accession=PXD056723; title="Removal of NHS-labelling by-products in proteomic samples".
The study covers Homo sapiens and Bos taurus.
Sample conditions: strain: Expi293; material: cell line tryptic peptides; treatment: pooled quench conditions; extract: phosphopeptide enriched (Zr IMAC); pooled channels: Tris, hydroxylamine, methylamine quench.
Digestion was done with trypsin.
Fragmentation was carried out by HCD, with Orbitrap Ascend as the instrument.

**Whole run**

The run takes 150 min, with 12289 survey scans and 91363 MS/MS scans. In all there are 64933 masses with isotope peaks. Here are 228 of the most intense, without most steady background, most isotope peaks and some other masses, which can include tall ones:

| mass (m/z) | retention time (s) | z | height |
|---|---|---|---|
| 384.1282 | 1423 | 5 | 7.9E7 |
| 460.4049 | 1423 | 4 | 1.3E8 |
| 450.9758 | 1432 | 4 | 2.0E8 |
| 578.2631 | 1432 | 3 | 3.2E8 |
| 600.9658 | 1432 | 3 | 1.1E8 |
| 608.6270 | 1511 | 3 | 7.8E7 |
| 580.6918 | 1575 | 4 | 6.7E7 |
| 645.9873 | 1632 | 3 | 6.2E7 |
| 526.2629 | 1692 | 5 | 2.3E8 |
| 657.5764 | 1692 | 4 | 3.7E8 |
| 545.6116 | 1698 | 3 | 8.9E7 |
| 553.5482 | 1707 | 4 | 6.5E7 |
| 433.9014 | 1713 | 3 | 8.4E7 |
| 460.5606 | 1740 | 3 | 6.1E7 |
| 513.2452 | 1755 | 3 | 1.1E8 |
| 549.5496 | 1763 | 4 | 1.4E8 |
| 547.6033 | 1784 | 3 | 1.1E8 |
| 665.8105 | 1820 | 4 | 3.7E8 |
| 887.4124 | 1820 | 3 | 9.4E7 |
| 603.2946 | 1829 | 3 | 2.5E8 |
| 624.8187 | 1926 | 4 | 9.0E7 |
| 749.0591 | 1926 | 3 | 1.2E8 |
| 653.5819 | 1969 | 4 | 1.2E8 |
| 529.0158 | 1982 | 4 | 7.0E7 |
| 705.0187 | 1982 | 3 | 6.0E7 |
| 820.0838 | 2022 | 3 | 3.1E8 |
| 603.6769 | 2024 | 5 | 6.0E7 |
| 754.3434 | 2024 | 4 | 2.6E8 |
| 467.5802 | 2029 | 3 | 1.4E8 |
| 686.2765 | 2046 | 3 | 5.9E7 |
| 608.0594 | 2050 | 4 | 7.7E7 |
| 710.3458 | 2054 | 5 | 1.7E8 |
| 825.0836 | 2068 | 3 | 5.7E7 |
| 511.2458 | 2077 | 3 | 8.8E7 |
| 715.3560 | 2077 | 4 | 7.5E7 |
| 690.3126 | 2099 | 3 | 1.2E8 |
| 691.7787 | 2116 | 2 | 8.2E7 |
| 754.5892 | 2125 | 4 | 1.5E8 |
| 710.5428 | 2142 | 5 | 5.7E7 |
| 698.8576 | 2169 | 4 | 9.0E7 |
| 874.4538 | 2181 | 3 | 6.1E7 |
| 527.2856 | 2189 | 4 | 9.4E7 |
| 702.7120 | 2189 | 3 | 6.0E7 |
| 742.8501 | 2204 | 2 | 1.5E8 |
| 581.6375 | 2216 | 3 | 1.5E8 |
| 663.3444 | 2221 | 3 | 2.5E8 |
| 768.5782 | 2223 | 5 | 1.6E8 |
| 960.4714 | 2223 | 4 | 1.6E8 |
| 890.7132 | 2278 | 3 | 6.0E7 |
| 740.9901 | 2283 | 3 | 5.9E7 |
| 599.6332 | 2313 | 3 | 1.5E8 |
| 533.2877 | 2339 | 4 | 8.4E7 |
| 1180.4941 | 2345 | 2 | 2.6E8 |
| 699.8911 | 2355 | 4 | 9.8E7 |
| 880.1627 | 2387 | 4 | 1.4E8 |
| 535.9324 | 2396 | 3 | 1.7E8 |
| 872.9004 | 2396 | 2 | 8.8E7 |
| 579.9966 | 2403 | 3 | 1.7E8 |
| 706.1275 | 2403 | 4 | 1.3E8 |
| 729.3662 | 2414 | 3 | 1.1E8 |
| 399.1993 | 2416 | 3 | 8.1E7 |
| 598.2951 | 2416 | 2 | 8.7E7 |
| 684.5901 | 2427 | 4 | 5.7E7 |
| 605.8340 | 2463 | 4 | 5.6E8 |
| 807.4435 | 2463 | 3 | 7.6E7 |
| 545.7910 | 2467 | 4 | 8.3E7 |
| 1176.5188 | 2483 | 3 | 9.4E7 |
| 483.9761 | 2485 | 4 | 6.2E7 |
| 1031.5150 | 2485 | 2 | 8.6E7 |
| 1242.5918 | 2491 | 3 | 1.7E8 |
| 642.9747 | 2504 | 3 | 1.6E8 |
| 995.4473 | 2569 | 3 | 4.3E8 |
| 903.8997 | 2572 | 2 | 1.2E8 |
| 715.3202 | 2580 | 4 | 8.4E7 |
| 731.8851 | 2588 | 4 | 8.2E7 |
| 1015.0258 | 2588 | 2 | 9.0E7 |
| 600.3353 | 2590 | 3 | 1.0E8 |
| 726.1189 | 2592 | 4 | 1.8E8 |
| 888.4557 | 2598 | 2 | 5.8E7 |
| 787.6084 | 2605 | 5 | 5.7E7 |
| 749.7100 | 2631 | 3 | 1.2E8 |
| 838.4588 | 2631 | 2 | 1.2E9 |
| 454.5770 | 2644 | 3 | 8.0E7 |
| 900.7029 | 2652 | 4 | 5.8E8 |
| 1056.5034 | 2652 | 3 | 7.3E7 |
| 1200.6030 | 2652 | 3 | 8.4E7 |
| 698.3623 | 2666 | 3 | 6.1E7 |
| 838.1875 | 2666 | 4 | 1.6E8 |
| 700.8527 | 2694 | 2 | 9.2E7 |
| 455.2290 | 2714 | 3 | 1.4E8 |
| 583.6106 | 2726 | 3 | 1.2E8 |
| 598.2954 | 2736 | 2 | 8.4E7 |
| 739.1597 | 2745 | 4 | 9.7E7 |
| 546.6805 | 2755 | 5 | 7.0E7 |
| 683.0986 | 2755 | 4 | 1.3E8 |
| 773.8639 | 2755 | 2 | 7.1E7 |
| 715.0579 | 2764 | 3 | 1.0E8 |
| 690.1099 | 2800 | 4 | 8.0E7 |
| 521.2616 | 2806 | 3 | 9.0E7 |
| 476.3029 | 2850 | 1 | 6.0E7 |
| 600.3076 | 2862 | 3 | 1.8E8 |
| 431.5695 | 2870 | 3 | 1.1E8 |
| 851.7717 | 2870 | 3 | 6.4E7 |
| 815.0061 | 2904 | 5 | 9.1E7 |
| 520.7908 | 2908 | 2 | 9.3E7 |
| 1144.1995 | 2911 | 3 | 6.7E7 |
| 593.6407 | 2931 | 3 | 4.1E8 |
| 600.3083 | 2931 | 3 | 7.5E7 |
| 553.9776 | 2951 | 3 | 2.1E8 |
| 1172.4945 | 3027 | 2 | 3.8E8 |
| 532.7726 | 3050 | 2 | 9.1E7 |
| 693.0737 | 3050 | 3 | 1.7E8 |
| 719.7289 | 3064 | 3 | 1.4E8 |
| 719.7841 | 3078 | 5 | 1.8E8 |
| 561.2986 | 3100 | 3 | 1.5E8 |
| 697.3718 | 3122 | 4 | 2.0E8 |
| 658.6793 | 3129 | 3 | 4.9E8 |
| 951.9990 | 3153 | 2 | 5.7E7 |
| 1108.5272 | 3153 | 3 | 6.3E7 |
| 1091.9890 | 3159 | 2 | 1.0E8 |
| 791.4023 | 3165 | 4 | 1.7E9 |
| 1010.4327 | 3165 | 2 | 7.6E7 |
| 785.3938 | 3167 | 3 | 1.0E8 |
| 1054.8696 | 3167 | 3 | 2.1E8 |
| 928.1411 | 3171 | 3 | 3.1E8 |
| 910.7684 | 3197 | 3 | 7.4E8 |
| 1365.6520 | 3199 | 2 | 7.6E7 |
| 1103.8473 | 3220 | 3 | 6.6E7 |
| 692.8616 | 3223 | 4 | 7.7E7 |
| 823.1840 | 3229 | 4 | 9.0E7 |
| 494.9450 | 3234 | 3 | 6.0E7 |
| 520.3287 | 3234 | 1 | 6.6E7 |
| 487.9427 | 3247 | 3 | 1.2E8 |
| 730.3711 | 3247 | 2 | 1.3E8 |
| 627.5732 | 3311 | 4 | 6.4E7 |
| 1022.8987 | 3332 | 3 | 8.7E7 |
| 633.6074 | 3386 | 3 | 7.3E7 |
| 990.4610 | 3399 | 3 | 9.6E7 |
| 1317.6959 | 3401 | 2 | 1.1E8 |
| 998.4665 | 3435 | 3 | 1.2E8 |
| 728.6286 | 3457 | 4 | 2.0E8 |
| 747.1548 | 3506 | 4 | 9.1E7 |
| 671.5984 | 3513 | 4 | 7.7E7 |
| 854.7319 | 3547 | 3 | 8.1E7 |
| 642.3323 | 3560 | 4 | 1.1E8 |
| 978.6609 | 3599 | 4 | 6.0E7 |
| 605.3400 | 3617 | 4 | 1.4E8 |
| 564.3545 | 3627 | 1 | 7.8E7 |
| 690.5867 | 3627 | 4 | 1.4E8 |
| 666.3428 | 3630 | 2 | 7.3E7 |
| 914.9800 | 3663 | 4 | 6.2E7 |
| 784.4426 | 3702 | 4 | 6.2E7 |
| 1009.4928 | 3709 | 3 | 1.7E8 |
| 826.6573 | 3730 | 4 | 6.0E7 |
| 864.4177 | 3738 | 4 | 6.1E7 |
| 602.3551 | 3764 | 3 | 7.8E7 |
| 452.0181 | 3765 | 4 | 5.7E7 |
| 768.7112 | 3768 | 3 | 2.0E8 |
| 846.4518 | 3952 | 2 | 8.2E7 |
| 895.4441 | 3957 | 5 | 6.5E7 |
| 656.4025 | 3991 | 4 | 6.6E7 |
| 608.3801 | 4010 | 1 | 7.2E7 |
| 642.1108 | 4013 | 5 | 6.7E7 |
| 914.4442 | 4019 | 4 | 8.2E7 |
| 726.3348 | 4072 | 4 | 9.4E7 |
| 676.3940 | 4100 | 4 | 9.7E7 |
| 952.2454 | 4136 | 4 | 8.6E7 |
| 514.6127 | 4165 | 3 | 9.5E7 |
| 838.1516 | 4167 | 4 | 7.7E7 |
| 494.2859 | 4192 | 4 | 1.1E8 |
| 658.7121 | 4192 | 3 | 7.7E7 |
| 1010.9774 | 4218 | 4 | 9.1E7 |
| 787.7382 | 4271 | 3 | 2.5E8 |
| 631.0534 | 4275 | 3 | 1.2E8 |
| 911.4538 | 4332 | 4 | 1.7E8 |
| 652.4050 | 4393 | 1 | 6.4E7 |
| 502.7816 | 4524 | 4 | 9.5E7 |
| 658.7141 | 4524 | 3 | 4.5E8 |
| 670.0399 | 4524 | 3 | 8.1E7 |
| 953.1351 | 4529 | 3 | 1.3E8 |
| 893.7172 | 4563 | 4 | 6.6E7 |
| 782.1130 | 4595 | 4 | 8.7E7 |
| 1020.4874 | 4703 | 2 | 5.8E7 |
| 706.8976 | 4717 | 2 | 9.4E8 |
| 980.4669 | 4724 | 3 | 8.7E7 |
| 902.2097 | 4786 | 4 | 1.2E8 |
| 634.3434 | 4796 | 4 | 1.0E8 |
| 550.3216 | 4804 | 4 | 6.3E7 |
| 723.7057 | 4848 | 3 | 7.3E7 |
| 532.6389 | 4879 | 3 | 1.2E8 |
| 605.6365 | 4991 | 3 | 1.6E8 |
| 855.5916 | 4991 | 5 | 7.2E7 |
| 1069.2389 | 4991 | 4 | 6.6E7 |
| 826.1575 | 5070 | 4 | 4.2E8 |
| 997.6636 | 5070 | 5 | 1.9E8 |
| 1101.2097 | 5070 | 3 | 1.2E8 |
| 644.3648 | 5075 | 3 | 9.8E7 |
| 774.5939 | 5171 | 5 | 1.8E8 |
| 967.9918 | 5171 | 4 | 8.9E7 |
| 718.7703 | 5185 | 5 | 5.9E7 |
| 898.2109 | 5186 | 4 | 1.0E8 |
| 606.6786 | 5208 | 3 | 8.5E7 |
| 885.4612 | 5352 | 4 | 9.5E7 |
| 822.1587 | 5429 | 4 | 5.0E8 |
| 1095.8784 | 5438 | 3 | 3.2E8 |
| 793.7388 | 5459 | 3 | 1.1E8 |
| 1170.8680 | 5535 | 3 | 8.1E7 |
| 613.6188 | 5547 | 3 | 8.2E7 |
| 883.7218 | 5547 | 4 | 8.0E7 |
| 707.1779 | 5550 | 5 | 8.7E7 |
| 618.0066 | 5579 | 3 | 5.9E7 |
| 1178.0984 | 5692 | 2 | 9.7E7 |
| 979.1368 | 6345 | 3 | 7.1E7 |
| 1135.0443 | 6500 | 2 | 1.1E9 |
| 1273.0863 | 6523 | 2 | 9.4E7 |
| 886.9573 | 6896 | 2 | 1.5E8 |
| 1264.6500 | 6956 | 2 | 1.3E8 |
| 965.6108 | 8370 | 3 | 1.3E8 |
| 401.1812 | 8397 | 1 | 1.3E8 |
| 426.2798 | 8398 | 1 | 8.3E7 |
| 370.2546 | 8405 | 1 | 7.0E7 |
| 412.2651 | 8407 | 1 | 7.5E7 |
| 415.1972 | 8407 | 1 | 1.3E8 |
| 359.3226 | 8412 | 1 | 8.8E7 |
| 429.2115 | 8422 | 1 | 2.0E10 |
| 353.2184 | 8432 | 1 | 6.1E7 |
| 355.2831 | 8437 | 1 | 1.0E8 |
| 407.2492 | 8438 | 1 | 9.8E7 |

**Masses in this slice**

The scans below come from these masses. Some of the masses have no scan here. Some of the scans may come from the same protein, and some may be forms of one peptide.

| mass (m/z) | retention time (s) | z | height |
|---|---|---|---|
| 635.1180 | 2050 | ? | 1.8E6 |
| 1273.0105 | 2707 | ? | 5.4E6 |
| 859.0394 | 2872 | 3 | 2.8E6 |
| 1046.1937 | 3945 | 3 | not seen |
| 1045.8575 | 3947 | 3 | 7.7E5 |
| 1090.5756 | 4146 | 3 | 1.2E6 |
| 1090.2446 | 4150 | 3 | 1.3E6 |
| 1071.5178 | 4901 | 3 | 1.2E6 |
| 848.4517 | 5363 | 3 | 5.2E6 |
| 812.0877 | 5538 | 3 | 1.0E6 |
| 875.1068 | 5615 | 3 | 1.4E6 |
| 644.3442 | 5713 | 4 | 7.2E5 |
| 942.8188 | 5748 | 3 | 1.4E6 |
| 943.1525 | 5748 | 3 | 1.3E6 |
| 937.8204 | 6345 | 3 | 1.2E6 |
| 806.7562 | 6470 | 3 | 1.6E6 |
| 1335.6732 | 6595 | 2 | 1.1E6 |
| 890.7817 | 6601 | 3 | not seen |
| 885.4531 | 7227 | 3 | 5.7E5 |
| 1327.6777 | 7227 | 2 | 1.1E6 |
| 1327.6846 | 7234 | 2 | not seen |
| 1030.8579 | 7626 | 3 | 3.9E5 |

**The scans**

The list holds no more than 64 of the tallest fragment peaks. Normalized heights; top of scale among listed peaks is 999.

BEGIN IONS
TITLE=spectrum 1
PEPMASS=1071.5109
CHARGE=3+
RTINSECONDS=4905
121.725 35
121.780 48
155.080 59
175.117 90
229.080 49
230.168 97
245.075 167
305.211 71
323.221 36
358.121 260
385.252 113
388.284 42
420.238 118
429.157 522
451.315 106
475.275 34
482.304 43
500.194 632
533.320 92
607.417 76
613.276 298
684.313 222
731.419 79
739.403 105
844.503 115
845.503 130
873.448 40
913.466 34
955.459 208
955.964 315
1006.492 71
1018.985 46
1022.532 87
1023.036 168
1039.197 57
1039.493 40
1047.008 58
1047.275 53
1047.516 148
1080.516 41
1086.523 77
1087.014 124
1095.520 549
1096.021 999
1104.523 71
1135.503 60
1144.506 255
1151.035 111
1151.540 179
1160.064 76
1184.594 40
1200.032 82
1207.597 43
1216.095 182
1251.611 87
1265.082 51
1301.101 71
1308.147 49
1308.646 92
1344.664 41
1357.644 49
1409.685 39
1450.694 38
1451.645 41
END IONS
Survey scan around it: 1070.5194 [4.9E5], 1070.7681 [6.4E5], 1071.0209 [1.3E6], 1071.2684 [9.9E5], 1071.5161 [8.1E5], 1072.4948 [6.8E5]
Candidate peptides: no confident match

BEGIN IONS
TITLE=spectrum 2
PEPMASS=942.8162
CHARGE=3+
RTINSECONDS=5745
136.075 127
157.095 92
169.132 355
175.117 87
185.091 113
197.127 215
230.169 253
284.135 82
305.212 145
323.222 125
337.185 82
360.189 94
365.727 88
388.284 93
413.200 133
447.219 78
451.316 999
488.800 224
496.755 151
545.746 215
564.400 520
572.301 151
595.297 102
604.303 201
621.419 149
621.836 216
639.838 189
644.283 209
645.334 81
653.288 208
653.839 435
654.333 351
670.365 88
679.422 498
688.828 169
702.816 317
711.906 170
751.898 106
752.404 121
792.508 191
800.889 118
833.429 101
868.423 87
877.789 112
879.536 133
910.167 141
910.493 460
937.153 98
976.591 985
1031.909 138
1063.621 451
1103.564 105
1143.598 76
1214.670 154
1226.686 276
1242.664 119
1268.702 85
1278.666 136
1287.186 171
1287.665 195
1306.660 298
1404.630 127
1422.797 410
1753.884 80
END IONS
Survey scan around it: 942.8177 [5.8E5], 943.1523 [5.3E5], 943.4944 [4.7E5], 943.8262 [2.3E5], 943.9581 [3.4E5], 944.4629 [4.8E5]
Candidate peptides:
  [TMTpro]-RSLS[Phospho]M[Oxidation]DSQVPVYSPSIDLK[TMTpro] - more likely than not
  [TMTpro]-RS[Phospho]LSM[Oxidation]DSQVPVYSPSIDLK[TMTpro] - less likely
Localization is not certain.
Protein: Zinc finger and BTB domain-containing protein 21 (ZBTB21, Q9ULJ3)
Fragment assignments, taking the likeliest candidate:
| m/z | ion |
|---|---|
| 136.08 | Imm-Y |
| 157.10 | internal SP-CO |
| 169.13 | internal VP-CO |
| 185.09 | internal SP |
| 197.13 | internal VP |
| 305.21 | whole tag |
| 360.19 | internal PVY |
| 365.73 | b4-H3PO4 2+ |
| 413.20 | internal PSID |
| 447.22 | internal PVYS |
| 451.32 | y1 |
| 488.80 | y6 2+ |
| 496.76 | b6-H3PO4 2+ |
| 545.75 | b6 2+ |
| 564.40 | y2 |
| 604.30 | b8-H3PO4 2+ |
| 644.28 | b8-H2O 2+ |
| 653.29 | b8 2+ |
| 653.84 | b9-H3PO4 2+ |
| 679.42 | y3 |
| 702.82 | b9 2+ |
| 711.91 | y10 2+ |
| 751.90 | b11-H3PO4 2+ |
| 752.40 | b11-H3PO4 2+ isotope |
| 792.51 | y4 |
| 800.89 | b11 2+ |
| 833.43 | b12-H3PO4 2+ |
| 879.54 | y5 |
| 910.17 | precursor-H3PO4 3+ |
| 976.59 | y6 |
| 1063.62 | y7 |
| 1226.69 | y8 |
| 1306.66 | b9-H3PO4 |
| 1404.63 | b9 |
| 1422.80 | y10 |

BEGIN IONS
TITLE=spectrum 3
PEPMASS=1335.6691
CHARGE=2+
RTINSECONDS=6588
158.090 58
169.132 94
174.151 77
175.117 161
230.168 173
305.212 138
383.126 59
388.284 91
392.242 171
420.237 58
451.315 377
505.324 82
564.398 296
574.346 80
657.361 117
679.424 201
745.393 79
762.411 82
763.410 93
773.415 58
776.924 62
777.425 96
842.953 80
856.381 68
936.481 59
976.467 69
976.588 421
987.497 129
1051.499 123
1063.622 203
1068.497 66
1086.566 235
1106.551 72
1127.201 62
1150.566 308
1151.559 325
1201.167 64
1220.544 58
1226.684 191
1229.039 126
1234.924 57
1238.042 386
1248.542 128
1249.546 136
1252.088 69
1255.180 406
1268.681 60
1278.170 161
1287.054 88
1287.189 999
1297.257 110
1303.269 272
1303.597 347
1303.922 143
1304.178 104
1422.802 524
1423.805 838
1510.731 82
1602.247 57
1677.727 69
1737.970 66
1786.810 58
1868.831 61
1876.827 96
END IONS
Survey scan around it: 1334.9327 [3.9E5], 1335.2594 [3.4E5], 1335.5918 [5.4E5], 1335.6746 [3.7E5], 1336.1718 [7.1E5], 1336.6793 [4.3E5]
Candidate peptides:
  [TMTpro]-SLS[Phospho]M[Oxidation]DSQVPVYSPSIDLK[TMTpro] - more likely than not
  [TMTpro]-SLSM[Oxidation]DS[Phospho]QVPVYSPSIDLK[TMTpro] - less likely
Localization is not certain.
Protein: Zinc finger and BTB domain-containing protein 21 (ZBTB21, Q9ULJ3)
Fragment assignments, taking the likeliest candidate:
| m/z | ion |
|---|---|
| 305.21 | whole tag |
| 392.24 | b1 |
| 451.32 | y1 |
| 505.32 | b2 |
| 564.40 | y2 |
| 574.35 | b3-H3PO4 |
| 679.42 | y3 |
| 976.59 | y6 |
| 1051.50 | b7-H3PO4 |
| 1063.62 | y7 |
| 1150.57 | b8-H3PO4 |
| 1151.56 | b8-H3PO4 isotope |
| 1220.54 | a8 |
| 1226.68 | y8 |
| 1248.54 | b8 |
| 1249.55 | b8 isotope |
| 1422.80 | y10 |
| 1423.81 | y10 isotope |
| 1677.73 | b12-NH3 |

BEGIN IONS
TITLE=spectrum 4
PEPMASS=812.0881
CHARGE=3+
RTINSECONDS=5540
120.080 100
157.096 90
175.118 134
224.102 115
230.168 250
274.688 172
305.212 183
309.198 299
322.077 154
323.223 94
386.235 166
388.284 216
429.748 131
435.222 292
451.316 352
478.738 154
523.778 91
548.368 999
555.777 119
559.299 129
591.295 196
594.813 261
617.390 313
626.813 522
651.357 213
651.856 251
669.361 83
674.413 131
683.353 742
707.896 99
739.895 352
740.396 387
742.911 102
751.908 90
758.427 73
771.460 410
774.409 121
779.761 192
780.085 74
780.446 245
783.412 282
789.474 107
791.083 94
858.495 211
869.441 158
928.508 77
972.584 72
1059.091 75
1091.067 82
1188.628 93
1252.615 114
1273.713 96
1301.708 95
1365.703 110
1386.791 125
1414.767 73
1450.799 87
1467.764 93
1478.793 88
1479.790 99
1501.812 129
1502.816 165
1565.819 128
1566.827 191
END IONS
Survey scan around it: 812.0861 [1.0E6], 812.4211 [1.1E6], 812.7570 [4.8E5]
Candidate peptides:
  [TMTpro]-RPM[Oxidation]EFEAALLSPGS[Phospho]PK[TMTpro] - almost certain
Protein: Akirin-1 (AKIRIN1, Q9H9L7)
Fragment assignments:
| m/z | ion |
|---|---|
| 120.08 | Imm-F |
| 274.69 | y2 2+ |
| 305.21 | whole tag |
| 309.20 | y3-H3PO4 2+ |
| 322.08 | internal PGS[Phospho] |
| 386.24 | y5-H3PO4 2+ |
| 429.75 | y6-H3PO4 2+ |
| 435.22 | y5 2+ |
| 451.32 | y1 |
| 478.74 | y6 2+ |
| 548.37 | y2 |
| 555.78 | b6 2+ |
| 591.30 | b7 2+ |
| 617.39 | y3-H3PO4 |
| 626.81 | b8 2+ |
| 674.41 | y4-H3PO4 |
| 683.35 | b9 2+ |
| 739.90 | b10 2+ |
| 740.40 | b10 2+ isotope |
| 771.46 | y5-H3PO4 |
| 774.41 | b11-H2O 2+ |
| 783.41 | b11 2+ |
| 858.50 | y6-H3PO4 |
| 869.44 | y5 |
| 1188.63 | b8-CH4SO |
| 1252.62 | b8 |
| 1301.71 | b9-CH4SO |
| 1365.70 | b9 |
| 1450.80 | a10 |
| 1478.79 | b10 |
| 1479.79 | b10 isotope |
| 1501.81 | b11-CH4SO |
| 1502.82 | b11-CH4SO isotope |
| 1565.82 | b11 |
| 1566.83 | b11 isotope |

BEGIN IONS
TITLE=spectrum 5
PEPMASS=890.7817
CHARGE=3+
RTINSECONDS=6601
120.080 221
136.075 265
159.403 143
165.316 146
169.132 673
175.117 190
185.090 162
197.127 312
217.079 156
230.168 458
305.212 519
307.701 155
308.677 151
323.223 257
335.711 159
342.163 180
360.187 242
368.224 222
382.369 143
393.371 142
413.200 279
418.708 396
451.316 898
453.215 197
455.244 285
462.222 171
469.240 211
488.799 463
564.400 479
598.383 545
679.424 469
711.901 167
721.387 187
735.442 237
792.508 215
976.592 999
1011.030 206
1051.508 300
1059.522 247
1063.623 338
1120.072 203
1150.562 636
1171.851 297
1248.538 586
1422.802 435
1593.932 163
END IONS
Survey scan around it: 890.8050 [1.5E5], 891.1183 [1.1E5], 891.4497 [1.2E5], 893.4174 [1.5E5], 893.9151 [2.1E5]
Candidate peptides:
  [TMTpro]-S[Phospho]LSM[Oxidation]DSQVPVYSPSIDLK[TMTpro] - about even
  [TMTpro]-SLS[Phospho]M[Oxidation]DSQVPVYSPSIDLK[TMTpro] - about even
  [TMTpro]-SLSM[Oxidation]DS[Phospho]QVPVYSPSIDLK[TMTpro] - less likely
Localization is not certain.
Protein: Zinc finger and BTB domain-containing protein 21 (ZBTB21, Q9ULJ3)
Fragment assignments, taking the likeliest candidate:
| m/z | ion |
|---|---|
| 136.08 | Imm-Y |
| 169.13 | internal VP-CO |
| 185.09 | internal SP |
| 197.13 | internal VP |
| 305.21 | whole tag |
| 360.19 | internal PVY |
| 413.20 | internal PSID |
| 451.32 | y1 |
| 488.80 | y6 2+ |
| 564.40 | y2 |
| 679.42 | y3 |
| 711.90 | y10 2+ |
| 721.39 | b4-H3PO4 |
| 792.51 | y4 |
| 976.59 | y6 |
| 1063.62 | y7 |
| 1150.56 | b8-H3PO4 |
| 1248.54 | b8 |
| 1422.80 | y10 |

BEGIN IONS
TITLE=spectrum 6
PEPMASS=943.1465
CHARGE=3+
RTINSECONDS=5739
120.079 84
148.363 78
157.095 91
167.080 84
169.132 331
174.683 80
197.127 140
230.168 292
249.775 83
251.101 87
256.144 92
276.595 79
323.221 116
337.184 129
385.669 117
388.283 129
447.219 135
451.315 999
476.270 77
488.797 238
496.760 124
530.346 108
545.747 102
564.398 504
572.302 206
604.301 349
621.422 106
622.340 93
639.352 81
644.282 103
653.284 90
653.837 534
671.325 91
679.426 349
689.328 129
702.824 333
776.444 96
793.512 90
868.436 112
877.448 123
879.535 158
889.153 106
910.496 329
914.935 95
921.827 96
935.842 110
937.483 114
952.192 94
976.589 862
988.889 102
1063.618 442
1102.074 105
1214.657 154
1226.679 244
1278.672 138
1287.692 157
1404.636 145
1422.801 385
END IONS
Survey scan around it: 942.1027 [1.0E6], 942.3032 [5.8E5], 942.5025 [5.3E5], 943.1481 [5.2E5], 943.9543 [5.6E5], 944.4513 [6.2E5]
Candidate peptides:
  [TMTpro]-RSLS[Phospho]M[Oxidation]DSQVPVYSPSIDLK[TMTpro] via the M+1 peak - about even
  [TMTpro]-RS[Phospho]LSM[Oxidation]DSQVPVYSPSIDLK[TMTpro] via the M+1 peak - about even
Localization is not certain.
Protein: Zinc finger and BTB domain-containing protein 21 (ZBTB21, Q9ULJ3)
Fragment assignments, taking the likeliest candidate:
| m/z | ion |
|---|---|
| 169.13 | internal VP-CO |
| 197.13 | internal VP |
| 251.10 | internal YS |
| 447.22 | internal PVYS |
| 451.32 | y1 |
| 488.80 | y6 2+ |
| 496.76 | b6-H3PO4 2+ |
| 545.75 | b6 2+ |
| 564.40 | y2 |
| 604.30 | b8-H3PO4 2+ |
| 644.28 | b8-H2O 2+ |
| 653.28 | b8 2+ |
| 653.84 | b9-H3PO4 2+ |
| 679.43 | y3 |
| 702.82 | b9 2+ |
| 879.54 | y5 |
| 976.59 | y6 |
| 1063.62 | y7 |
| 1226.68 | y8 |
| 1404.64 | b9 |
| 1422.80 | y10 |

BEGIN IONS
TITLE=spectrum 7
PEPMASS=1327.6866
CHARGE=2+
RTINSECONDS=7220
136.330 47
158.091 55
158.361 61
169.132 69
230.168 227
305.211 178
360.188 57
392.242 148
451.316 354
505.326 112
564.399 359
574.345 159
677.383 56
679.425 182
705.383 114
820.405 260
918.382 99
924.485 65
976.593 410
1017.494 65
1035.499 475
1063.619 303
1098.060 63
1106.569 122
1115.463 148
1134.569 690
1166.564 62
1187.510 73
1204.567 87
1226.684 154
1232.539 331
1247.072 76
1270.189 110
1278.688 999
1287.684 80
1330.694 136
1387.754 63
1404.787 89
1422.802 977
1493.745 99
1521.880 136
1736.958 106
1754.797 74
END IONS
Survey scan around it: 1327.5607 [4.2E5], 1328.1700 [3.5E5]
Candidate peptides:
  [TMTpro]-SLS[Phospho]MDSQVPVYSPSIDLK[TMTpro] - almost certain
Protein: Zinc finger and BTB domain-containing protein 21 (ZBTB21, Q9ULJ3)
Fragment assignments:
| m/z | ion |
|---|---|
| 305.21 | whole tag |
| 360.19 | internal PVY |
| 392.24 | b1 |
| 451.32 | y1 |
| 505.33 | b2 |
| 564.40 | y2 |
| 574.35 | b3-H3PO4 |
| 679.43 | y3 |
| 705.38 | b4-H3PO4 |
| 820.41 | b5-H3PO4 |
| 918.38 | b5 |
| 976.59 | y6 |
| 1035.50 | b7-H3PO4 |
| 1063.62 | y7 |
| 1115.46 | b7-H2O |
| 1134.57 | b8-H3PO4 |
| 1226.68 | y8 |
| 1232.54 | b8 |
| 1278.69 | precursor-H3PO4 2+ |
| 1330.69 | b10-H3PO4 |
| 1404.79 | y10-H2O |
| 1422.80 | y10 |
| 1493.75 | b11-H3PO4 |
| 1521.88 | y11 |
| 1736.96 | y13 |

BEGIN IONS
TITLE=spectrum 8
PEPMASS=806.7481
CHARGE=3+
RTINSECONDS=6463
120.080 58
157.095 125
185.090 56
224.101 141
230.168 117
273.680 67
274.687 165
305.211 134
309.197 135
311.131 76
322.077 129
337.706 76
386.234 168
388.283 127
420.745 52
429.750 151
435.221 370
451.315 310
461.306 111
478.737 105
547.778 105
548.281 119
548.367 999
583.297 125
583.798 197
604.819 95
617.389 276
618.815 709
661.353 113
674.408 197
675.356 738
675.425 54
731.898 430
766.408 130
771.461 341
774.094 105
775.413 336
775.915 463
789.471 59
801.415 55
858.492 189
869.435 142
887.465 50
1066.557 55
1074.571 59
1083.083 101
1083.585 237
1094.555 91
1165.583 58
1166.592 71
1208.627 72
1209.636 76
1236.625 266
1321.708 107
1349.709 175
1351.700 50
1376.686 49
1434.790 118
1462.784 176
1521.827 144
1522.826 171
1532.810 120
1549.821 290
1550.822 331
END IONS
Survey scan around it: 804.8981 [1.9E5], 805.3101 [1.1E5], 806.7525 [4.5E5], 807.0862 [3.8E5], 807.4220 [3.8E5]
Relative to scan 4, the neutral mass is about 16.02 Da lighter. The peaks in common include that scan's y1, y2, y2 2+, y5, y5 2+ and y6 2+. Shifted by that mass, divided by the ion's charge: scan 4's b6 2+ to 547.78, b7 2+ to 583.30, b8 2+ to 618.82, b9 to 1349.71, b9 2+ to 675.36.
Candidate peptides:
  [TMTpro]-RPMEFEAALLSPGS[Phospho]PK[TMTpro] - highly likely
Protein: Akirin-1 (AKIRIN1, Q9H9L7)
Fragment assignments:
| m/z | ion |
|---|---|
| 120.08 | Imm-F |
| 157.10 | internal SP-CO |
| 185.09 | internal SP |
| 274.69 | y2 2+ |
| 305.21 | whole tag |
| 309.20 | y3-H3PO4 2+ |
| 322.08 | internal PGS[Phospho] |
| 337.71 | y4-H3PO4 2+ |
| 386.23 | y5-H3PO4 2+ |
| 429.75 | y6-H3PO4 2+ |
| 435.22 | y5 2+ |
| 451.32 | y1 |
| 461.31 | b1 |
| 478.74 | y6 2+ |
| 547.78 | b6 2+ |
| 548.28 | b6 2+ isotope |
| 548.37 | y2 |
| 583.30 | b7 2+ |
| 617.39 | y3-H3PO4 |
| 618.82 | b8 2+ |
| 674.41 | y4-H3PO4 |
| 675.36 | b9 2+ |
| 731.90 | b10 2+ |
| 766.41 | b11-H2O 2+ |
| 771.46 | y5-H3PO4 |
| 774.09 | precursor-H3PO4 3+ |
| 775.41 | b11 2+ |
| 775.92 | b11 2+ isotope |
| 801.42 | b4-NH3 |
| 858.49 | y6-H3PO4 |
| 869.44 | y5 |
| 1066.56 | a6 |
| 1094.56 | b6 |
| 1165.58 | b7 |
| 1166.59 | b7 isotope |
| 1208.63 | a8 |
| 1209.64 | a8 isotope |
| 1236.63 | b8 |
| 1321.71 | a9 |
| 1349.71 | b9 |
| 1434.79 | a10 |
| 1462.78 | b10 |
| 1521.83 | a11 |
| 1522.83 | a11 isotope |
| 1549.82 | b11 |
| 1550.82 | b11 isotope |

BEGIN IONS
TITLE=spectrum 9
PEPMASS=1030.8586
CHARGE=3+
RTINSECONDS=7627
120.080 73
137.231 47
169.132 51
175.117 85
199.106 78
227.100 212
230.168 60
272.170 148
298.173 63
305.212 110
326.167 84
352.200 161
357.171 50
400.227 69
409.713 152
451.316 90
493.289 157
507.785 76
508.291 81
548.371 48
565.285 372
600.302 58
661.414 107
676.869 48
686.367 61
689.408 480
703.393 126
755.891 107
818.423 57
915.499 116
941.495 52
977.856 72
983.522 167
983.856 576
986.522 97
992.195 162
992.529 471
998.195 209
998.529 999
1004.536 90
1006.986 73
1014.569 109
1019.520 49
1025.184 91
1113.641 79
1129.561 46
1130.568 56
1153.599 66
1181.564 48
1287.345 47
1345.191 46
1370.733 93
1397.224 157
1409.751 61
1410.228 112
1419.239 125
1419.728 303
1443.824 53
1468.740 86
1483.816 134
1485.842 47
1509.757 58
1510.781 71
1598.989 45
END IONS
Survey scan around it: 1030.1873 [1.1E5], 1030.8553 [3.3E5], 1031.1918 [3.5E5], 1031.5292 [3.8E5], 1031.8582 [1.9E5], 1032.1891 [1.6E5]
Candidate peptides:
  [TMTpro]-STPVPEVVQELPLTS[Phospho]PVDDFRQPR - highly likely
Protein: Occludin (OCLN, Q16625)
Fragment assignments:
| m/z | ion |
|---|---|
| 120.08 | Imm-F |
| 175.12 | y1 |
| 272.17 | y2 |
| 298.17 | internal TPV |
| 305.21 | whole tag |
| 326.17 | internal VPE |
| 352.20 | y5 2+ |
| 357.17 | internal VQE |
| 400.23 | y3 |
| 409.71 | y6 2+ |
| 493.29 | b2 |
| 565.29 | y9 2+ |
| 661.41 | a4 |
| 686.37 | y5-NH3 |
| 689.41 | b4 |
| 703.39 | y5 |
| 818.42 | y6 |
| 915.50 | b6 |
| 998.20 | precursor-H3PO4 3+ |
| 1014.57 | b7 |
| 1025.18 | precursor-NH3 3+ |
| 1113.64 | b8 |
| 1129.56 | y9 |
| 1130.57 | y9 isotope |
| 1370.73 | b10 |
| 1409.75 | b23-H3PO4 2+ |
| 1483.82 | b11 |
| 1509.76 | y13-H3PO4 |

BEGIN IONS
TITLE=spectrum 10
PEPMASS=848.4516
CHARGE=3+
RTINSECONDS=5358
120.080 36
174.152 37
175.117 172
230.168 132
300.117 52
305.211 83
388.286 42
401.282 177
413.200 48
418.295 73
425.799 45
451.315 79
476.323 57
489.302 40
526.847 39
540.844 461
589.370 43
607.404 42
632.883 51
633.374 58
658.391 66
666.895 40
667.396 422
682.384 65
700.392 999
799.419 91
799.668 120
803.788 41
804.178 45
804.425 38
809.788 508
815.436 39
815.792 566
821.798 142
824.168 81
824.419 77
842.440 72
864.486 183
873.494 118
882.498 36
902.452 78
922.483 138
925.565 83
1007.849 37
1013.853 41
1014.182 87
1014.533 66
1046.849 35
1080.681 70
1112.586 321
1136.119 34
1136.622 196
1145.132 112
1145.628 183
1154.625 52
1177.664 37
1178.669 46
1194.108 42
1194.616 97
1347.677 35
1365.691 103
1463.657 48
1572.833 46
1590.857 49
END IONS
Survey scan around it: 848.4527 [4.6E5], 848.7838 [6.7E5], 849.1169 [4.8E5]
Candidate peptides:
  [TMTpro]-IK[TMTpro]TEPSS[Phospho]PLSDPSDIIR - almost certain
Protein: Zinc finger and BTB domain-containing protein 21 (ZBTB21, Q9ULJ3)
Fragment assignments:
| m/z | ion |
|---|---|
| 175.12 | y1 |
| 300.12 | internal SDP |
| 305.21 | whole tag |
| 401.28 | y3 |
| 413.20 | internal PLSD |
| 418.30 | b1 |
| 425.80 | b2 2+ |
| 476.32 | b3 2+ |
| 540.84 | b4 2+ |
| 589.37 | b5 2+ |
| 632.88 | b6 2+ |
| 667.40 | b7-H3PO4 2+ |
| 682.38 | y6-H2O |
| 700.39 | y6 |
| 815.79 | precursor-H3PO4 3+ |
| 842.44 | precursor-H2O 3+ |
| 873.49 | b11-H3PO4 2+ |
| 902.45 | y8 |
| 922.48 | b11 2+ |
| 1014.53 | b13 2+ |
| 1080.68 | b4 |
| 1112.59 | y10 |
| 1136.12 | b16-H3PO4 2+ |
| 1365.69 | y13-H3PO4 |
| 1463.66 | y13 |

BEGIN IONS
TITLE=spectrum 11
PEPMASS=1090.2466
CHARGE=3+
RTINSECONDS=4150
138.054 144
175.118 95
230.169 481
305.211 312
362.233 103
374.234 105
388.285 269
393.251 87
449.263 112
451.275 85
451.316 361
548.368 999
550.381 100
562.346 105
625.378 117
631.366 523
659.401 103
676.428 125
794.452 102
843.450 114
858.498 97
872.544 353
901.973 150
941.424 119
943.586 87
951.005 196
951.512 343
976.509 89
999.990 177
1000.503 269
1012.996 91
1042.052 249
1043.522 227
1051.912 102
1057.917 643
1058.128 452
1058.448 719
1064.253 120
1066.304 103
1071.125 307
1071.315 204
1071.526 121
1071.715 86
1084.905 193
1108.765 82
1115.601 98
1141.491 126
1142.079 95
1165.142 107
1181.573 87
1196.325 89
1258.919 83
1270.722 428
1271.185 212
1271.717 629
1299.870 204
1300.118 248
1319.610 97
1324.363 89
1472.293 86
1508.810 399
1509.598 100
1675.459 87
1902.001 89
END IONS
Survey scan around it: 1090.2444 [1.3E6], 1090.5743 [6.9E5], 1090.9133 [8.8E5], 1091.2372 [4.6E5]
Candidate peptides:
  [TMTpro]-GSIS[Phospho]PDAEPNDK[TMTpro]VPETAPVQPK[TMTpro] - almost certain
Protein: FH1/FH2 domain-containing protein 3 (FHOD3, Q2V2M9)
Fragment assignments:
| m/z | ion |
|---|---|
| 305.21 | whole tag |
| 362.23 | b1 |
| 449.26 | b2 |
| 451.32 | y1 |
| 548.37 | y2 |
| 562.35 | b3 |
| 631.37 | b4-H3PO4 |
| 659.40 | y3-NH3 |
| 676.43 | y3 |
| 843.45 | b6-H3PO4 |
| 858.50 | internal PNDK[TMTpro]V |
| 872.54 | y5 |
| 941.42 | b6 |
| 943.59 | y6 |
| 951.01 | b13-H3PO4 2+ |
| 951.51 | b13-H3PO4 2+ isotope |
| 999.99 | b13 2+ |
| 1043.52 | b8-H3PO4 |
| 1141.49 | b8 |
| 1270.72 | y9 |
| 1271.72 | y9 isotope |

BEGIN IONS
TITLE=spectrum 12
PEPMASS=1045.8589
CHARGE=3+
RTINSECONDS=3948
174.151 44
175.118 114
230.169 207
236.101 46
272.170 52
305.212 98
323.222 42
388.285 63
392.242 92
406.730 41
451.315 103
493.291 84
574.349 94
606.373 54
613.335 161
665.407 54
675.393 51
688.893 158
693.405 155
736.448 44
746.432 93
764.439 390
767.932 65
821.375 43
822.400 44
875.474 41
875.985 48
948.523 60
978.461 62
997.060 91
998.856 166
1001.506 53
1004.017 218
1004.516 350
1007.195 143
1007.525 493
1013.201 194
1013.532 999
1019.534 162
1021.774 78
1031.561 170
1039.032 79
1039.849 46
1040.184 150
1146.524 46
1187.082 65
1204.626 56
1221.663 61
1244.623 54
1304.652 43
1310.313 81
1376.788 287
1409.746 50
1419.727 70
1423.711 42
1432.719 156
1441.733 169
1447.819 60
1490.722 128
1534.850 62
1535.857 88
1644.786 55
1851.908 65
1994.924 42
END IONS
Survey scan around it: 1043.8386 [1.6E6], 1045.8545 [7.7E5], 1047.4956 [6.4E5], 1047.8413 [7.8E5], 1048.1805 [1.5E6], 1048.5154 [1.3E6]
Candidate peptides:
  [TMTpro]-STLSAPTS[Phospho]PC[Carbamidomethyl]SQSAPSFK[TMTpro]PNQVR - highly likely
  [TMTpro]-STLSAPT[Phospho]SPC[Carbamidomethyl]SQSAPSFK[TMTpro]PNQVR - less likely
Localization is not certain.
Protein: FH1/FH2 domain-containing protein 3 (FHOD3, Q2V2M9)
Fragment assignments, taking the likeliest candidate:
| m/z | ion |
|---|---|
| 175.12 | y1 |
| 305.21 | whole tag |
| 392.24 | b1 |
| 493.29 | b2 |
| 606.37 | b3 |
| 613.34 | y5 |
| 665.41 | a4 |
| 675.39 | b4-H2O |
| 688.89 | y9 2+ |
| 693.41 | b4 |
| 736.45 | a5 |
| 746.43 | b5-H2O |
| 764.44 | b5 |
| 767.93 | y11 2+ |
| 875.47 | y13 2+ |
| 1004.02 | y15 2+ |
| 1004.52 | y15 2+ isotope |
| 1013.20 | precursor-H3PO4 3+ |
| 1031.56 | b8-H3PO4 |
| 1039.85 | precursor-H2O 3+ |
| 1040.18 | precursor-NH3 3+ |
| 1376.79 | y9 |
| 1447.82 | y10 |
| 1534.85 | y11 |
| 1535.86 | y11 isotope |

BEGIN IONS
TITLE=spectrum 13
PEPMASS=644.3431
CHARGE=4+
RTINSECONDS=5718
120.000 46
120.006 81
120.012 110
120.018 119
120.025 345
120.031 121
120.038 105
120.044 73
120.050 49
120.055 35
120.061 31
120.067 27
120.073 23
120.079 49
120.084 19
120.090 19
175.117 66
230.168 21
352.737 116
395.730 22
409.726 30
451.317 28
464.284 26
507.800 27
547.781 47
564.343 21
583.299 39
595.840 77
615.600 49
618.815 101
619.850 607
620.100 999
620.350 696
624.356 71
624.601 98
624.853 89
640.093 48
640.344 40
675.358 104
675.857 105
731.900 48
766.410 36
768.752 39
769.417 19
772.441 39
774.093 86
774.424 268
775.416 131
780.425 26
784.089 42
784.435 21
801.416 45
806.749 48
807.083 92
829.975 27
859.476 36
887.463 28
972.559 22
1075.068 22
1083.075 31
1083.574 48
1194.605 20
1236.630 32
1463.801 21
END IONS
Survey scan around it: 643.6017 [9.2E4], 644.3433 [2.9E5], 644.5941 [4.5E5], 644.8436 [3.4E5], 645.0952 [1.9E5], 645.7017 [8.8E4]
Compared with scan 8, this peptide measures about 156.12 Da heavier. Shared peaks include that scan's b6 2+, b7 2+, b8, b8 2+, b9 2+, b10 2+ and b11 2+.
Candidate peptides:
  [TMTpro]-RPMEFEAALLSPGS[Phospho]PK[TMTpro]R - highly likely
Protein: Akirin-1 (AKIRIN1, Q9H9L7)
Fragment assignments:
| m/z | ion |
|---|---|
| 120.08 | Imm-F |
| 175.12 | y1 |
| 352.74 | y3 2+ |
| 409.73 | b4 2+ |
| 464.28 | y6-H3PO4 2+ |
| 507.80 | y7-H3PO4 2+ |
| 547.78 | b6 2+ |
| 564.34 | y8-H3PO4 2+ |
| 583.30 | b7 2+ |
| 618.82 | b8 2+ |
| 619.85 | precursor-H3PO4 4+ |
| 620.10 | precursor-H3PO4 4+ isotope |
| 620.35 | precursor-H3PO4 4+ 2nd isotope |
| 640.09 | precursor-NH3 4+ |
| 640.34 | precursor-NH3 4+ isotope |
| 675.36 | b9 2+ |
| 675.86 | b9 2+ isotope |
| 731.90 | b10 2+ |
| 766.41 | b11-H2O 2+ |
| 775.42 | b11 2+ |
| 801.42 | b4-NH3 |
| 829.98 | y13-H3PO4 2+ |
| 1236.63 | b8 |

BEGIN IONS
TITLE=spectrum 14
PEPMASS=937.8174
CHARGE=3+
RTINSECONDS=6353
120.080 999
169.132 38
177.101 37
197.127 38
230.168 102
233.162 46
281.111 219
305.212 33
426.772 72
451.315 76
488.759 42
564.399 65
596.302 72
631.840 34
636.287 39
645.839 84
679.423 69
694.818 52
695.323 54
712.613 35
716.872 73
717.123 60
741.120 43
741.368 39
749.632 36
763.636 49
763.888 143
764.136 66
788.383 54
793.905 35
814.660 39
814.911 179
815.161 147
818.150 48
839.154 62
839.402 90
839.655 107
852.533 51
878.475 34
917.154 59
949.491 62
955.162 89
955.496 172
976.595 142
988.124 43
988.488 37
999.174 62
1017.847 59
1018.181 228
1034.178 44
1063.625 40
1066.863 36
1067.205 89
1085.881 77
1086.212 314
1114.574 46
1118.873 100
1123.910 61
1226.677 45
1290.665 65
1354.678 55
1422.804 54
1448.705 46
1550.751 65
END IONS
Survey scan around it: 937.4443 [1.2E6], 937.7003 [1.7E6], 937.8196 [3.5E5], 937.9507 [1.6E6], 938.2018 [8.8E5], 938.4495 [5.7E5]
Candidate peptides:
  [TMTpro]-RSLS[Phospho]MDSQVPVYSPSIDLK[TMTpro] via the M+1 peak - about even
  [TMTpro]-RS[Phospho]LSMDSQVPVYSPSIDLK[TMTpro] via the M+1 peak - less likely
  [TMTpro]-RSLSMDS[Phospho]QVPVYSPSIDLK[TMTpro] via the M+1 peak - less likely
Localization is not certain.
Protein: Zinc finger and BTB domain-containing protein 21 (ZBTB21, Q9ULJ3)
Fragment assignments, taking the likeliest candidate:
| m/z | ion |
|---|---|
| 305.21 | whole tag |
| 451.32 | y1 |
| 488.76 | b6-H3PO4 2+ |
| 564.40 | y2 |
| 596.30 | b8-H3PO4 2+ |
| 636.29 | b8-H2O 2+ |
| 645.84 | b9-H3PO4 2+ |
| 679.42 | y3 |
| 694.82 | b9 2+ |
| 695.32 | b9 2+ isotope |
| 976.60 | y6 |
| 1063.63 | y7 |
| 1226.68 | y8 |
| 1290.67 | b9-H3PO4 |
| 1422.80 | y10 |

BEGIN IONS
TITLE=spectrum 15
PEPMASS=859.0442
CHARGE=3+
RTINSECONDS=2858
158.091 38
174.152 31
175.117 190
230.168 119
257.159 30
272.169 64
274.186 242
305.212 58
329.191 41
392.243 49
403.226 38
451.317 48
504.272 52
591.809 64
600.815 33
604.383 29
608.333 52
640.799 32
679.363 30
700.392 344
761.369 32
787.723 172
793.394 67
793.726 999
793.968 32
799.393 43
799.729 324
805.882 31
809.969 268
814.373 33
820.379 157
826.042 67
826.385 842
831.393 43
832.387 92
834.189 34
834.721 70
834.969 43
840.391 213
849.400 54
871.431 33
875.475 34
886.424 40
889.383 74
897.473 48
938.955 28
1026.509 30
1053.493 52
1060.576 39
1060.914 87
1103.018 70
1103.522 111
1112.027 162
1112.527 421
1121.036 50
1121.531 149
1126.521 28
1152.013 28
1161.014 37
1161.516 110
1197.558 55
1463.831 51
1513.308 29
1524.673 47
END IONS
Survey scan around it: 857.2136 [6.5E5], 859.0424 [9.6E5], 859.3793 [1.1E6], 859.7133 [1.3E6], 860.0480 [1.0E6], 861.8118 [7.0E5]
Candidate peptides:
  [TMTpro]-SFS[Phospho]ASQSTDREGAS[Phospho]PVTEVR - highly likely
Protein: Zinc finger and BTB domain-containing protein 21 (ZBTB21, Q9ULJ3)
Fragment assignments:
| m/z | ion |
|---|---|
| 158.09 | y1-NH3 |
| 175.12 | y1 |
| 257.16 | y2-NH3 |
| 274.19 | y2 |
| 305.21 | whole tag |
| 392.24 | b1 |
| 403.23 | y3 |
| 504.27 | y4 |
| 591.81 | y11-H3PO4 2+ |
| 608.33 | b3-H3PO4 |
| 640.80 | y11 2+ |
| 679.36 | b4-H3PO4 |
| 700.39 | y6 |
| 805.88 | b13-H3PO4 2+ |
| 826.39 | precursor-H3PO4 3+ |
| 886.42 | y17-H3PO4 2+ |
| 889.38 | b14-H3PO4 2+ |
| 897.47 | y9-H3PO4 |
| 1026.51 | y10-H3PO4 |
| 1152.01 | b19-H3PO4 2+ |
| 1197.56 | b9-H3PO4 |

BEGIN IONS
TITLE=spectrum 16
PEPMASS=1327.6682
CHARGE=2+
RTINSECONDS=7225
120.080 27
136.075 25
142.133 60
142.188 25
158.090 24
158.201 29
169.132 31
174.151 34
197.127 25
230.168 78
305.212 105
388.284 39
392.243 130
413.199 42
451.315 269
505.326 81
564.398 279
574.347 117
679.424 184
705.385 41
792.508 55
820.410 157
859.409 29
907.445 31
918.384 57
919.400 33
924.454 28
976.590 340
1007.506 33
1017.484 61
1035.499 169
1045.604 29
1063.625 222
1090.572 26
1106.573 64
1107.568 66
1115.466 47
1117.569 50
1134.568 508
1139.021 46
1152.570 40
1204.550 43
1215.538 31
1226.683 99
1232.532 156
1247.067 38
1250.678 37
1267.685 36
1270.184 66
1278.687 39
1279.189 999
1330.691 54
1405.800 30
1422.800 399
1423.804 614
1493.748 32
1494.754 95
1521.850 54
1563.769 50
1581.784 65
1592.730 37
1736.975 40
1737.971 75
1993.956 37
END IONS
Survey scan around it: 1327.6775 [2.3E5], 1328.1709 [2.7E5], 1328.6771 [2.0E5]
Same precursor as scan 7 and at about the same time. Recurring here: that scan's b8, y1, y2, y3, y6, y7, y8 and y10.
Candidate peptides:
  [TMTpro]-SLS[Phospho]MDSQVPVYSPSIDLK[TMTpro] - almost certain
Protein: Zinc finger and BTB domain-containing protein 21 (ZBTB21, Q9ULJ3)
Fragment assignments:
| m/z | ion |
|---|---|
| 136.08 | Imm-Y |
| 169.13 | internal VP-CO |
| 197.13 | internal VP |
| 305.21 | whole tag |
| 392.24 | b1 |
| 413.20 | internal PSID |
| 451.32 | y1 |
| 505.33 | b2 |
| 564.40 | y2 |
| 574.35 | b3-H3PO4 |
| 679.42 | y3 |
| 705.39 | b4-H3PO4 |
| 792.51 | y4 |
| 820.41 | b5-H3PO4 |
| 907.45 | b6-H3PO4 |
| 918.38 | b5 |
| 976.59 | y6 |
| 1035.50 | b7-H3PO4 |
| 1045.60 | y7-H2O |
| 1063.63 | y7 |
| 1115.47 | b7-H2O |
| 1134.57 | b8-H3PO4 |
| 1204.55 | a8 |
| 1226.68 | y8 |
| 1232.53 | b8 |
| 1278.69 | precursor-H3PO4 2+ |
| 1330.69 | b10-H3PO4 |
| 1422.80 | y10 |
| 1423.80 | y10 isotope |
| 1493.75 | b11-H3PO4 |

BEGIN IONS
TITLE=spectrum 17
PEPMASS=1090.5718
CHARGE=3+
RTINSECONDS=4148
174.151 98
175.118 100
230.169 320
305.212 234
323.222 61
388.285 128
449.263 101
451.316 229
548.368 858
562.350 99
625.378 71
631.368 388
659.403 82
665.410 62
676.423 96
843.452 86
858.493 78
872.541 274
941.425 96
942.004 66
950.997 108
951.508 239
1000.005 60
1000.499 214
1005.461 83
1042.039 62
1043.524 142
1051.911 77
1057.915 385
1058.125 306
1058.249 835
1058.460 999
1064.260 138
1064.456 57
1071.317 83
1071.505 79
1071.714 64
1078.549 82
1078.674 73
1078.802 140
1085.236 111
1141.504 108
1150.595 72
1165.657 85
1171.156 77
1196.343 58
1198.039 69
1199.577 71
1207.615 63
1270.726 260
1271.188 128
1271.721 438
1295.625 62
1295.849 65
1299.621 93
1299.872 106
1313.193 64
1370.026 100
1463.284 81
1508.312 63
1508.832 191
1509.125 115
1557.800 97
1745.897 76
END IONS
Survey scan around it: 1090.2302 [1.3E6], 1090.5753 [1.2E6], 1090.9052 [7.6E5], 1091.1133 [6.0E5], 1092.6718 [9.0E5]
Compared with scan 11, this peptide measures about 0.98 Da heavier. Shared peaks include that scan's b3, b6, b8, y1, y2, y3, y5 and y9. Moved by the same mass, divided by the ion's charge: that scan's b13 2+ to 1000.50.
Candidate peptides:
  [TMTpro]-GSIS[Phospho]PDAEPN[Deamidated]DK[TMTpro]VPETAPVQPK[TMTpro] - highly likely
  [TMTpro]-GSIS[Phospho]PDAEPNDK[TMTpro]VPETAPVQPK[TMTpro] via the M+1 peak - less likely
A deamidated peptide is hard to tell from a heavier isotope of the unmodified one.
Protein: FH1/FH2 domain-containing protein 3 (FHOD3, Q2V2M9)
Fragment assignments, taking the likeliest candidate:
| m/z | ion |
|---|---|
| 305.21 | whole tag |
| 449.26 | b2 |
| 451.32 | y1 |
| 548.37 | y2 |
| 562.35 | b3 |
| 631.37 | b4-H3PO4 |
| 659.40 | y3-NH3 |
| 676.42 | y3 |
| 843.45 | b6-H3PO4 |
| 872.54 | y5 |
| 941.43 | b6 |
| 951.51 | b13-H3PO4 2+ |
| 1000.50 | b13 2+ |
| 1043.52 | b8-H3PO4 |
| 1057.92 | precursor-H3PO4 3+ |
| 1058.25 | precursor-H3PO4 3+ isotope |
| 1141.50 | b8 |
| 1150.60 | b17-H3PO4 2+ |
| 1199.58 | b17 2+ |
| 1270.73 | y9 |
| 1271.19 | y18 2+ |

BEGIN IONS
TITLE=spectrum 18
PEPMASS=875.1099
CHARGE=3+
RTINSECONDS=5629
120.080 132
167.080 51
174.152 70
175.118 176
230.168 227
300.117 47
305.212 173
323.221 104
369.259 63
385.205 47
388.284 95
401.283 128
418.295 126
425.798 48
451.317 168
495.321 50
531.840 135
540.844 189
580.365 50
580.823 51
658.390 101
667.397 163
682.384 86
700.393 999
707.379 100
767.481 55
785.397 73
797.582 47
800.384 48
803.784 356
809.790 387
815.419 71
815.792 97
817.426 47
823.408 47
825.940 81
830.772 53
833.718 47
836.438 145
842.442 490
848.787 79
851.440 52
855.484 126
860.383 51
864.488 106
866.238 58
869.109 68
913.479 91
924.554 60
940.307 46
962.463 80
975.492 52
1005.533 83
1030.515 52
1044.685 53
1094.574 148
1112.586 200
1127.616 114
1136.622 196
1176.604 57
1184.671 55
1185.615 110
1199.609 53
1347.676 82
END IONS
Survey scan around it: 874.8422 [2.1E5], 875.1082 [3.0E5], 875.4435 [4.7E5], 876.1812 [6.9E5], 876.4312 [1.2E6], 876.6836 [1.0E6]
Candidate peptides:
  [TMTpro]-IK[TMTpro]T[Phospho]EPSS[Phospho]PLSDPSDIIR - about even
  [TMTpro]-IK[TMTpro]T[Phospho]EPS[Phospho]SPLSDPSDIIR - less likely
  [TMTpro]-IK[TMTpro]TEPS[Phospho]S[Phospho]PLSDPSDIIR - less likely
  [TMTpro]-IK[TMTpro]TEPSS[Phospho]PLS[Phospho]DPSDIIR - less likely
Localization is not certain.
Protein: Zinc finger and BTB domain-containing protein 21 (ZBTB21, Q9ULJ3)
Fragment assignments, taking the likeliest candidate:
| m/z | ion |
|---|---|
| 175.12 | y1 |
| 300.12 | internal SDP |
| 305.21 | whole tag |
| 401.28 | y3 |
| 418.30 | b1 |
| 425.80 | b2 2+ |
| 531.84 | b4-H3PO4 2+ |
| 580.37 | b5-H3PO4 2+ |
| 580.82 | b4 2+ |
| 682.38 | y6-H2O |
| 700.39 | y6 |
| 707.38 | b7-H3PO4 2+ |
| 815.42 | y7 |
| 842.44 | precursor-H3PO4 3+ |
| 869.11 | precursor-H2O 3+ |
| 913.48 | b11-H3PO4 2+ |
| 962.46 | b11 2+ |
| 1094.57 | y10-H2O |
| 1112.59 | y10 |

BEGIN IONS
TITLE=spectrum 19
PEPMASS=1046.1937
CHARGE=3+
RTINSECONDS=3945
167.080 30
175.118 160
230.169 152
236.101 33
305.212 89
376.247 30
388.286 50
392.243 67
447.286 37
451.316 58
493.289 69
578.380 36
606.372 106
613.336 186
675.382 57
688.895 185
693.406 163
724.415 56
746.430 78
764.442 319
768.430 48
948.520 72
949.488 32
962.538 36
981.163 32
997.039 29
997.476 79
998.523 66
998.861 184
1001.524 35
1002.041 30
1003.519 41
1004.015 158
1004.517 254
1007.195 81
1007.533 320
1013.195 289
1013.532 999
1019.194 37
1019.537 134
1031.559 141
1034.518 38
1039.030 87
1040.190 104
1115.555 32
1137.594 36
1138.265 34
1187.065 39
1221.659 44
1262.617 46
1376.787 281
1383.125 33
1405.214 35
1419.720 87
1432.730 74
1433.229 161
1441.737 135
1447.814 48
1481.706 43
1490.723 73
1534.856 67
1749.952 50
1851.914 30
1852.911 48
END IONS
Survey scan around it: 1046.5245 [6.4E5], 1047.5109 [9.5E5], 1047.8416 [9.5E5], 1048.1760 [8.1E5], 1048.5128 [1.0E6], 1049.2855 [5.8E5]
Candidate peptides:
  [TMTpro]-STLSAPTS[Phospho]PC[Carbamidomethyl]SQSAPSFK[TMTpro]PNQVR via the M+1 peak - almost certain
Protein: FH1/FH2 domain-containing protein 3 (FHOD3, Q2V2M9)
Fragment assignments:
| m/z | ion |
|---|---|
| 175.12 | y1 |
| 305.21 | whole tag |
| 392.24 | b1 |
| 493.29 | b2 |
| 578.38 | a3 |
| 606.37 | b3 |
| 613.34 | y5 |
| 688.90 | y9 2+ |
| 693.41 | b4 |
| 724.42 | y10 2+ |
| 746.43 | b5-H2O |
| 764.44 | b5 |
| 962.54 | b7 |
| 1004.02 | y15 2+ |
| 1004.52 | y15 2+ isotope |
| 1013.20 | precursor-H3PO4 3+ |
| 1013.53 | precursor-H3PO4 3+ isotope |
| 1031.56 | b8-H3PO4 |
| 1376.79 | y9 |
| 1447.81 | y10 |
| 1534.86 | y11 |
| 1749.95 | y13 |

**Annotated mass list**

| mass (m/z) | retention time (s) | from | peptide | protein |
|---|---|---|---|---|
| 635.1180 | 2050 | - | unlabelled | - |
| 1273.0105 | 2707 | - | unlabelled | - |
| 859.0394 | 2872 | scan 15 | [TMTpro]-SFS[Phospho]ASQSTDREGAS[Phospho]PVTEVR | ZBTB21 |
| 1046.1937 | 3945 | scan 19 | [TMTpro]-STLSAPTS[Phospho]PC[Carbamidomethyl]SQSAPSFK[TMTpro]PNQVR via the M+1 peak | FHOD3 |
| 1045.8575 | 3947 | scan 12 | [TMTpro]-STLSAPTS[Phospho]PC[Carbamidomethyl]SQSAPSFK[TMTpro]PNQVR (site uncertain) | FHOD3 |
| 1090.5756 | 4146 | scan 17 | [TMTpro]-GSIS[Phospho]PDAEPN[Deamidated]DK[TMTpro]VPETAPVQPK[TMTpro] | FHOD3 |
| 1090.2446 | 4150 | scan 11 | [TMTpro]-GSIS[Phospho]PDAEPNDK[TMTpro]VPETAPVQPK[TMTpro] | FHOD3 |
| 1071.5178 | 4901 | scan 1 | unlabelled | - |
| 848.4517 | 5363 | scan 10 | [TMTpro]-IK[TMTpro]TEPSS[Phospho]PLSDPSDIIR | ZBTB21 |
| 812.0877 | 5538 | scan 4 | [TMTpro]-RPM[Oxidation]EFEAALLSPGS[Phospho]PK[TMTpro] | AKIRIN1 |
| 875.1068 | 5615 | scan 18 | [TMTpro]-IK[TMTpro]T[Phospho]EPSS[Phospho]PLSDPSDIIR (site uncertain) | ZBTB21 |
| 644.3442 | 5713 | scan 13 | [TMTpro]-RPMEFEAALLSPGS[Phospho]PK[TMTpro]R | AKIRIN1 |
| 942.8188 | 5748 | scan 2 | [TMTpro]-RSLS[Phospho]M[Oxidation]DSQVPVYSPSIDLK[TMTpro] (site uncertain) | ZBTB21 |
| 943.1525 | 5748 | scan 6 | [TMTpro]-RSLS[Phospho]M[Oxidation]DSQVPVYSPSIDLK[TMTpro] via the M+1 peak (site uncertain) | ZBTB21 |
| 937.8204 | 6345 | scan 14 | [TMTpro]-RSLS[Phospho]MDSQVPVYSPSIDLK[TMTpro] via the M+1 peak (site uncertain) | ZBTB21 |
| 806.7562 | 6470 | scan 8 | [TMTpro]-RPMEFEAALLSPGS[Phospho]PK[TMTpro] | AKIRIN1 |
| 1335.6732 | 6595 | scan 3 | [TMTpro]-SLS[Phospho]M[Oxidation]DSQVPVYSPSIDLK[TMTpro] (site uncertain) | ZBTB21 |
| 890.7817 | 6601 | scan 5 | [TMTpro]-S[Phospho]LSM[Oxidation]DSQVPVYSPSIDLK[TMTpro] (site uncertain) | ZBTB21 |
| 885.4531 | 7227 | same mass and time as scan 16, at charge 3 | [TMTpro]-SLS[Phospho]MDSQVPVYSPSIDLK[TMTpro] | ZBTB21 |
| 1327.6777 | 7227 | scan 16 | [TMTpro]-SLS[Phospho]MDSQVPVYSPSIDLK[TMTpro] | ZBTB21 |
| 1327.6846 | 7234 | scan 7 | [TMTpro]-SLS[Phospho]MDSQVPVYSPSIDLK[TMTpro] | ZBTB21 |
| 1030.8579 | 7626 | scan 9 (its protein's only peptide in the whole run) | [TMTpro]-STPVPEVVQELPLTS[Phospho]PVDDFRQPR | OCLN (rests on one peptide) |

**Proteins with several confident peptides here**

- Scans 2, 3, 5, 6, 7, 10, 14, 15, 16 and 18: 4 peptides of Zinc finger and BTB domain-containing protein 21 (ZBTB21, Q9ULJ3). These scans cover residues 342-360 and 409-445 of its 1066 residues.
- Scans 4, 8 and 13: 2 peptides of Akirin-1 (AKIRIN1, Q9H9L7). These scans cover residues 9-25 of its 192 residues.
- Scans 11, 12, 17 and 19: 2 peptides of FH1/FH2 domain-containing protein 3 (FHOD3, Q2V2M9). These scans cover residues 372-394 and 760-781 of its 1422 residues.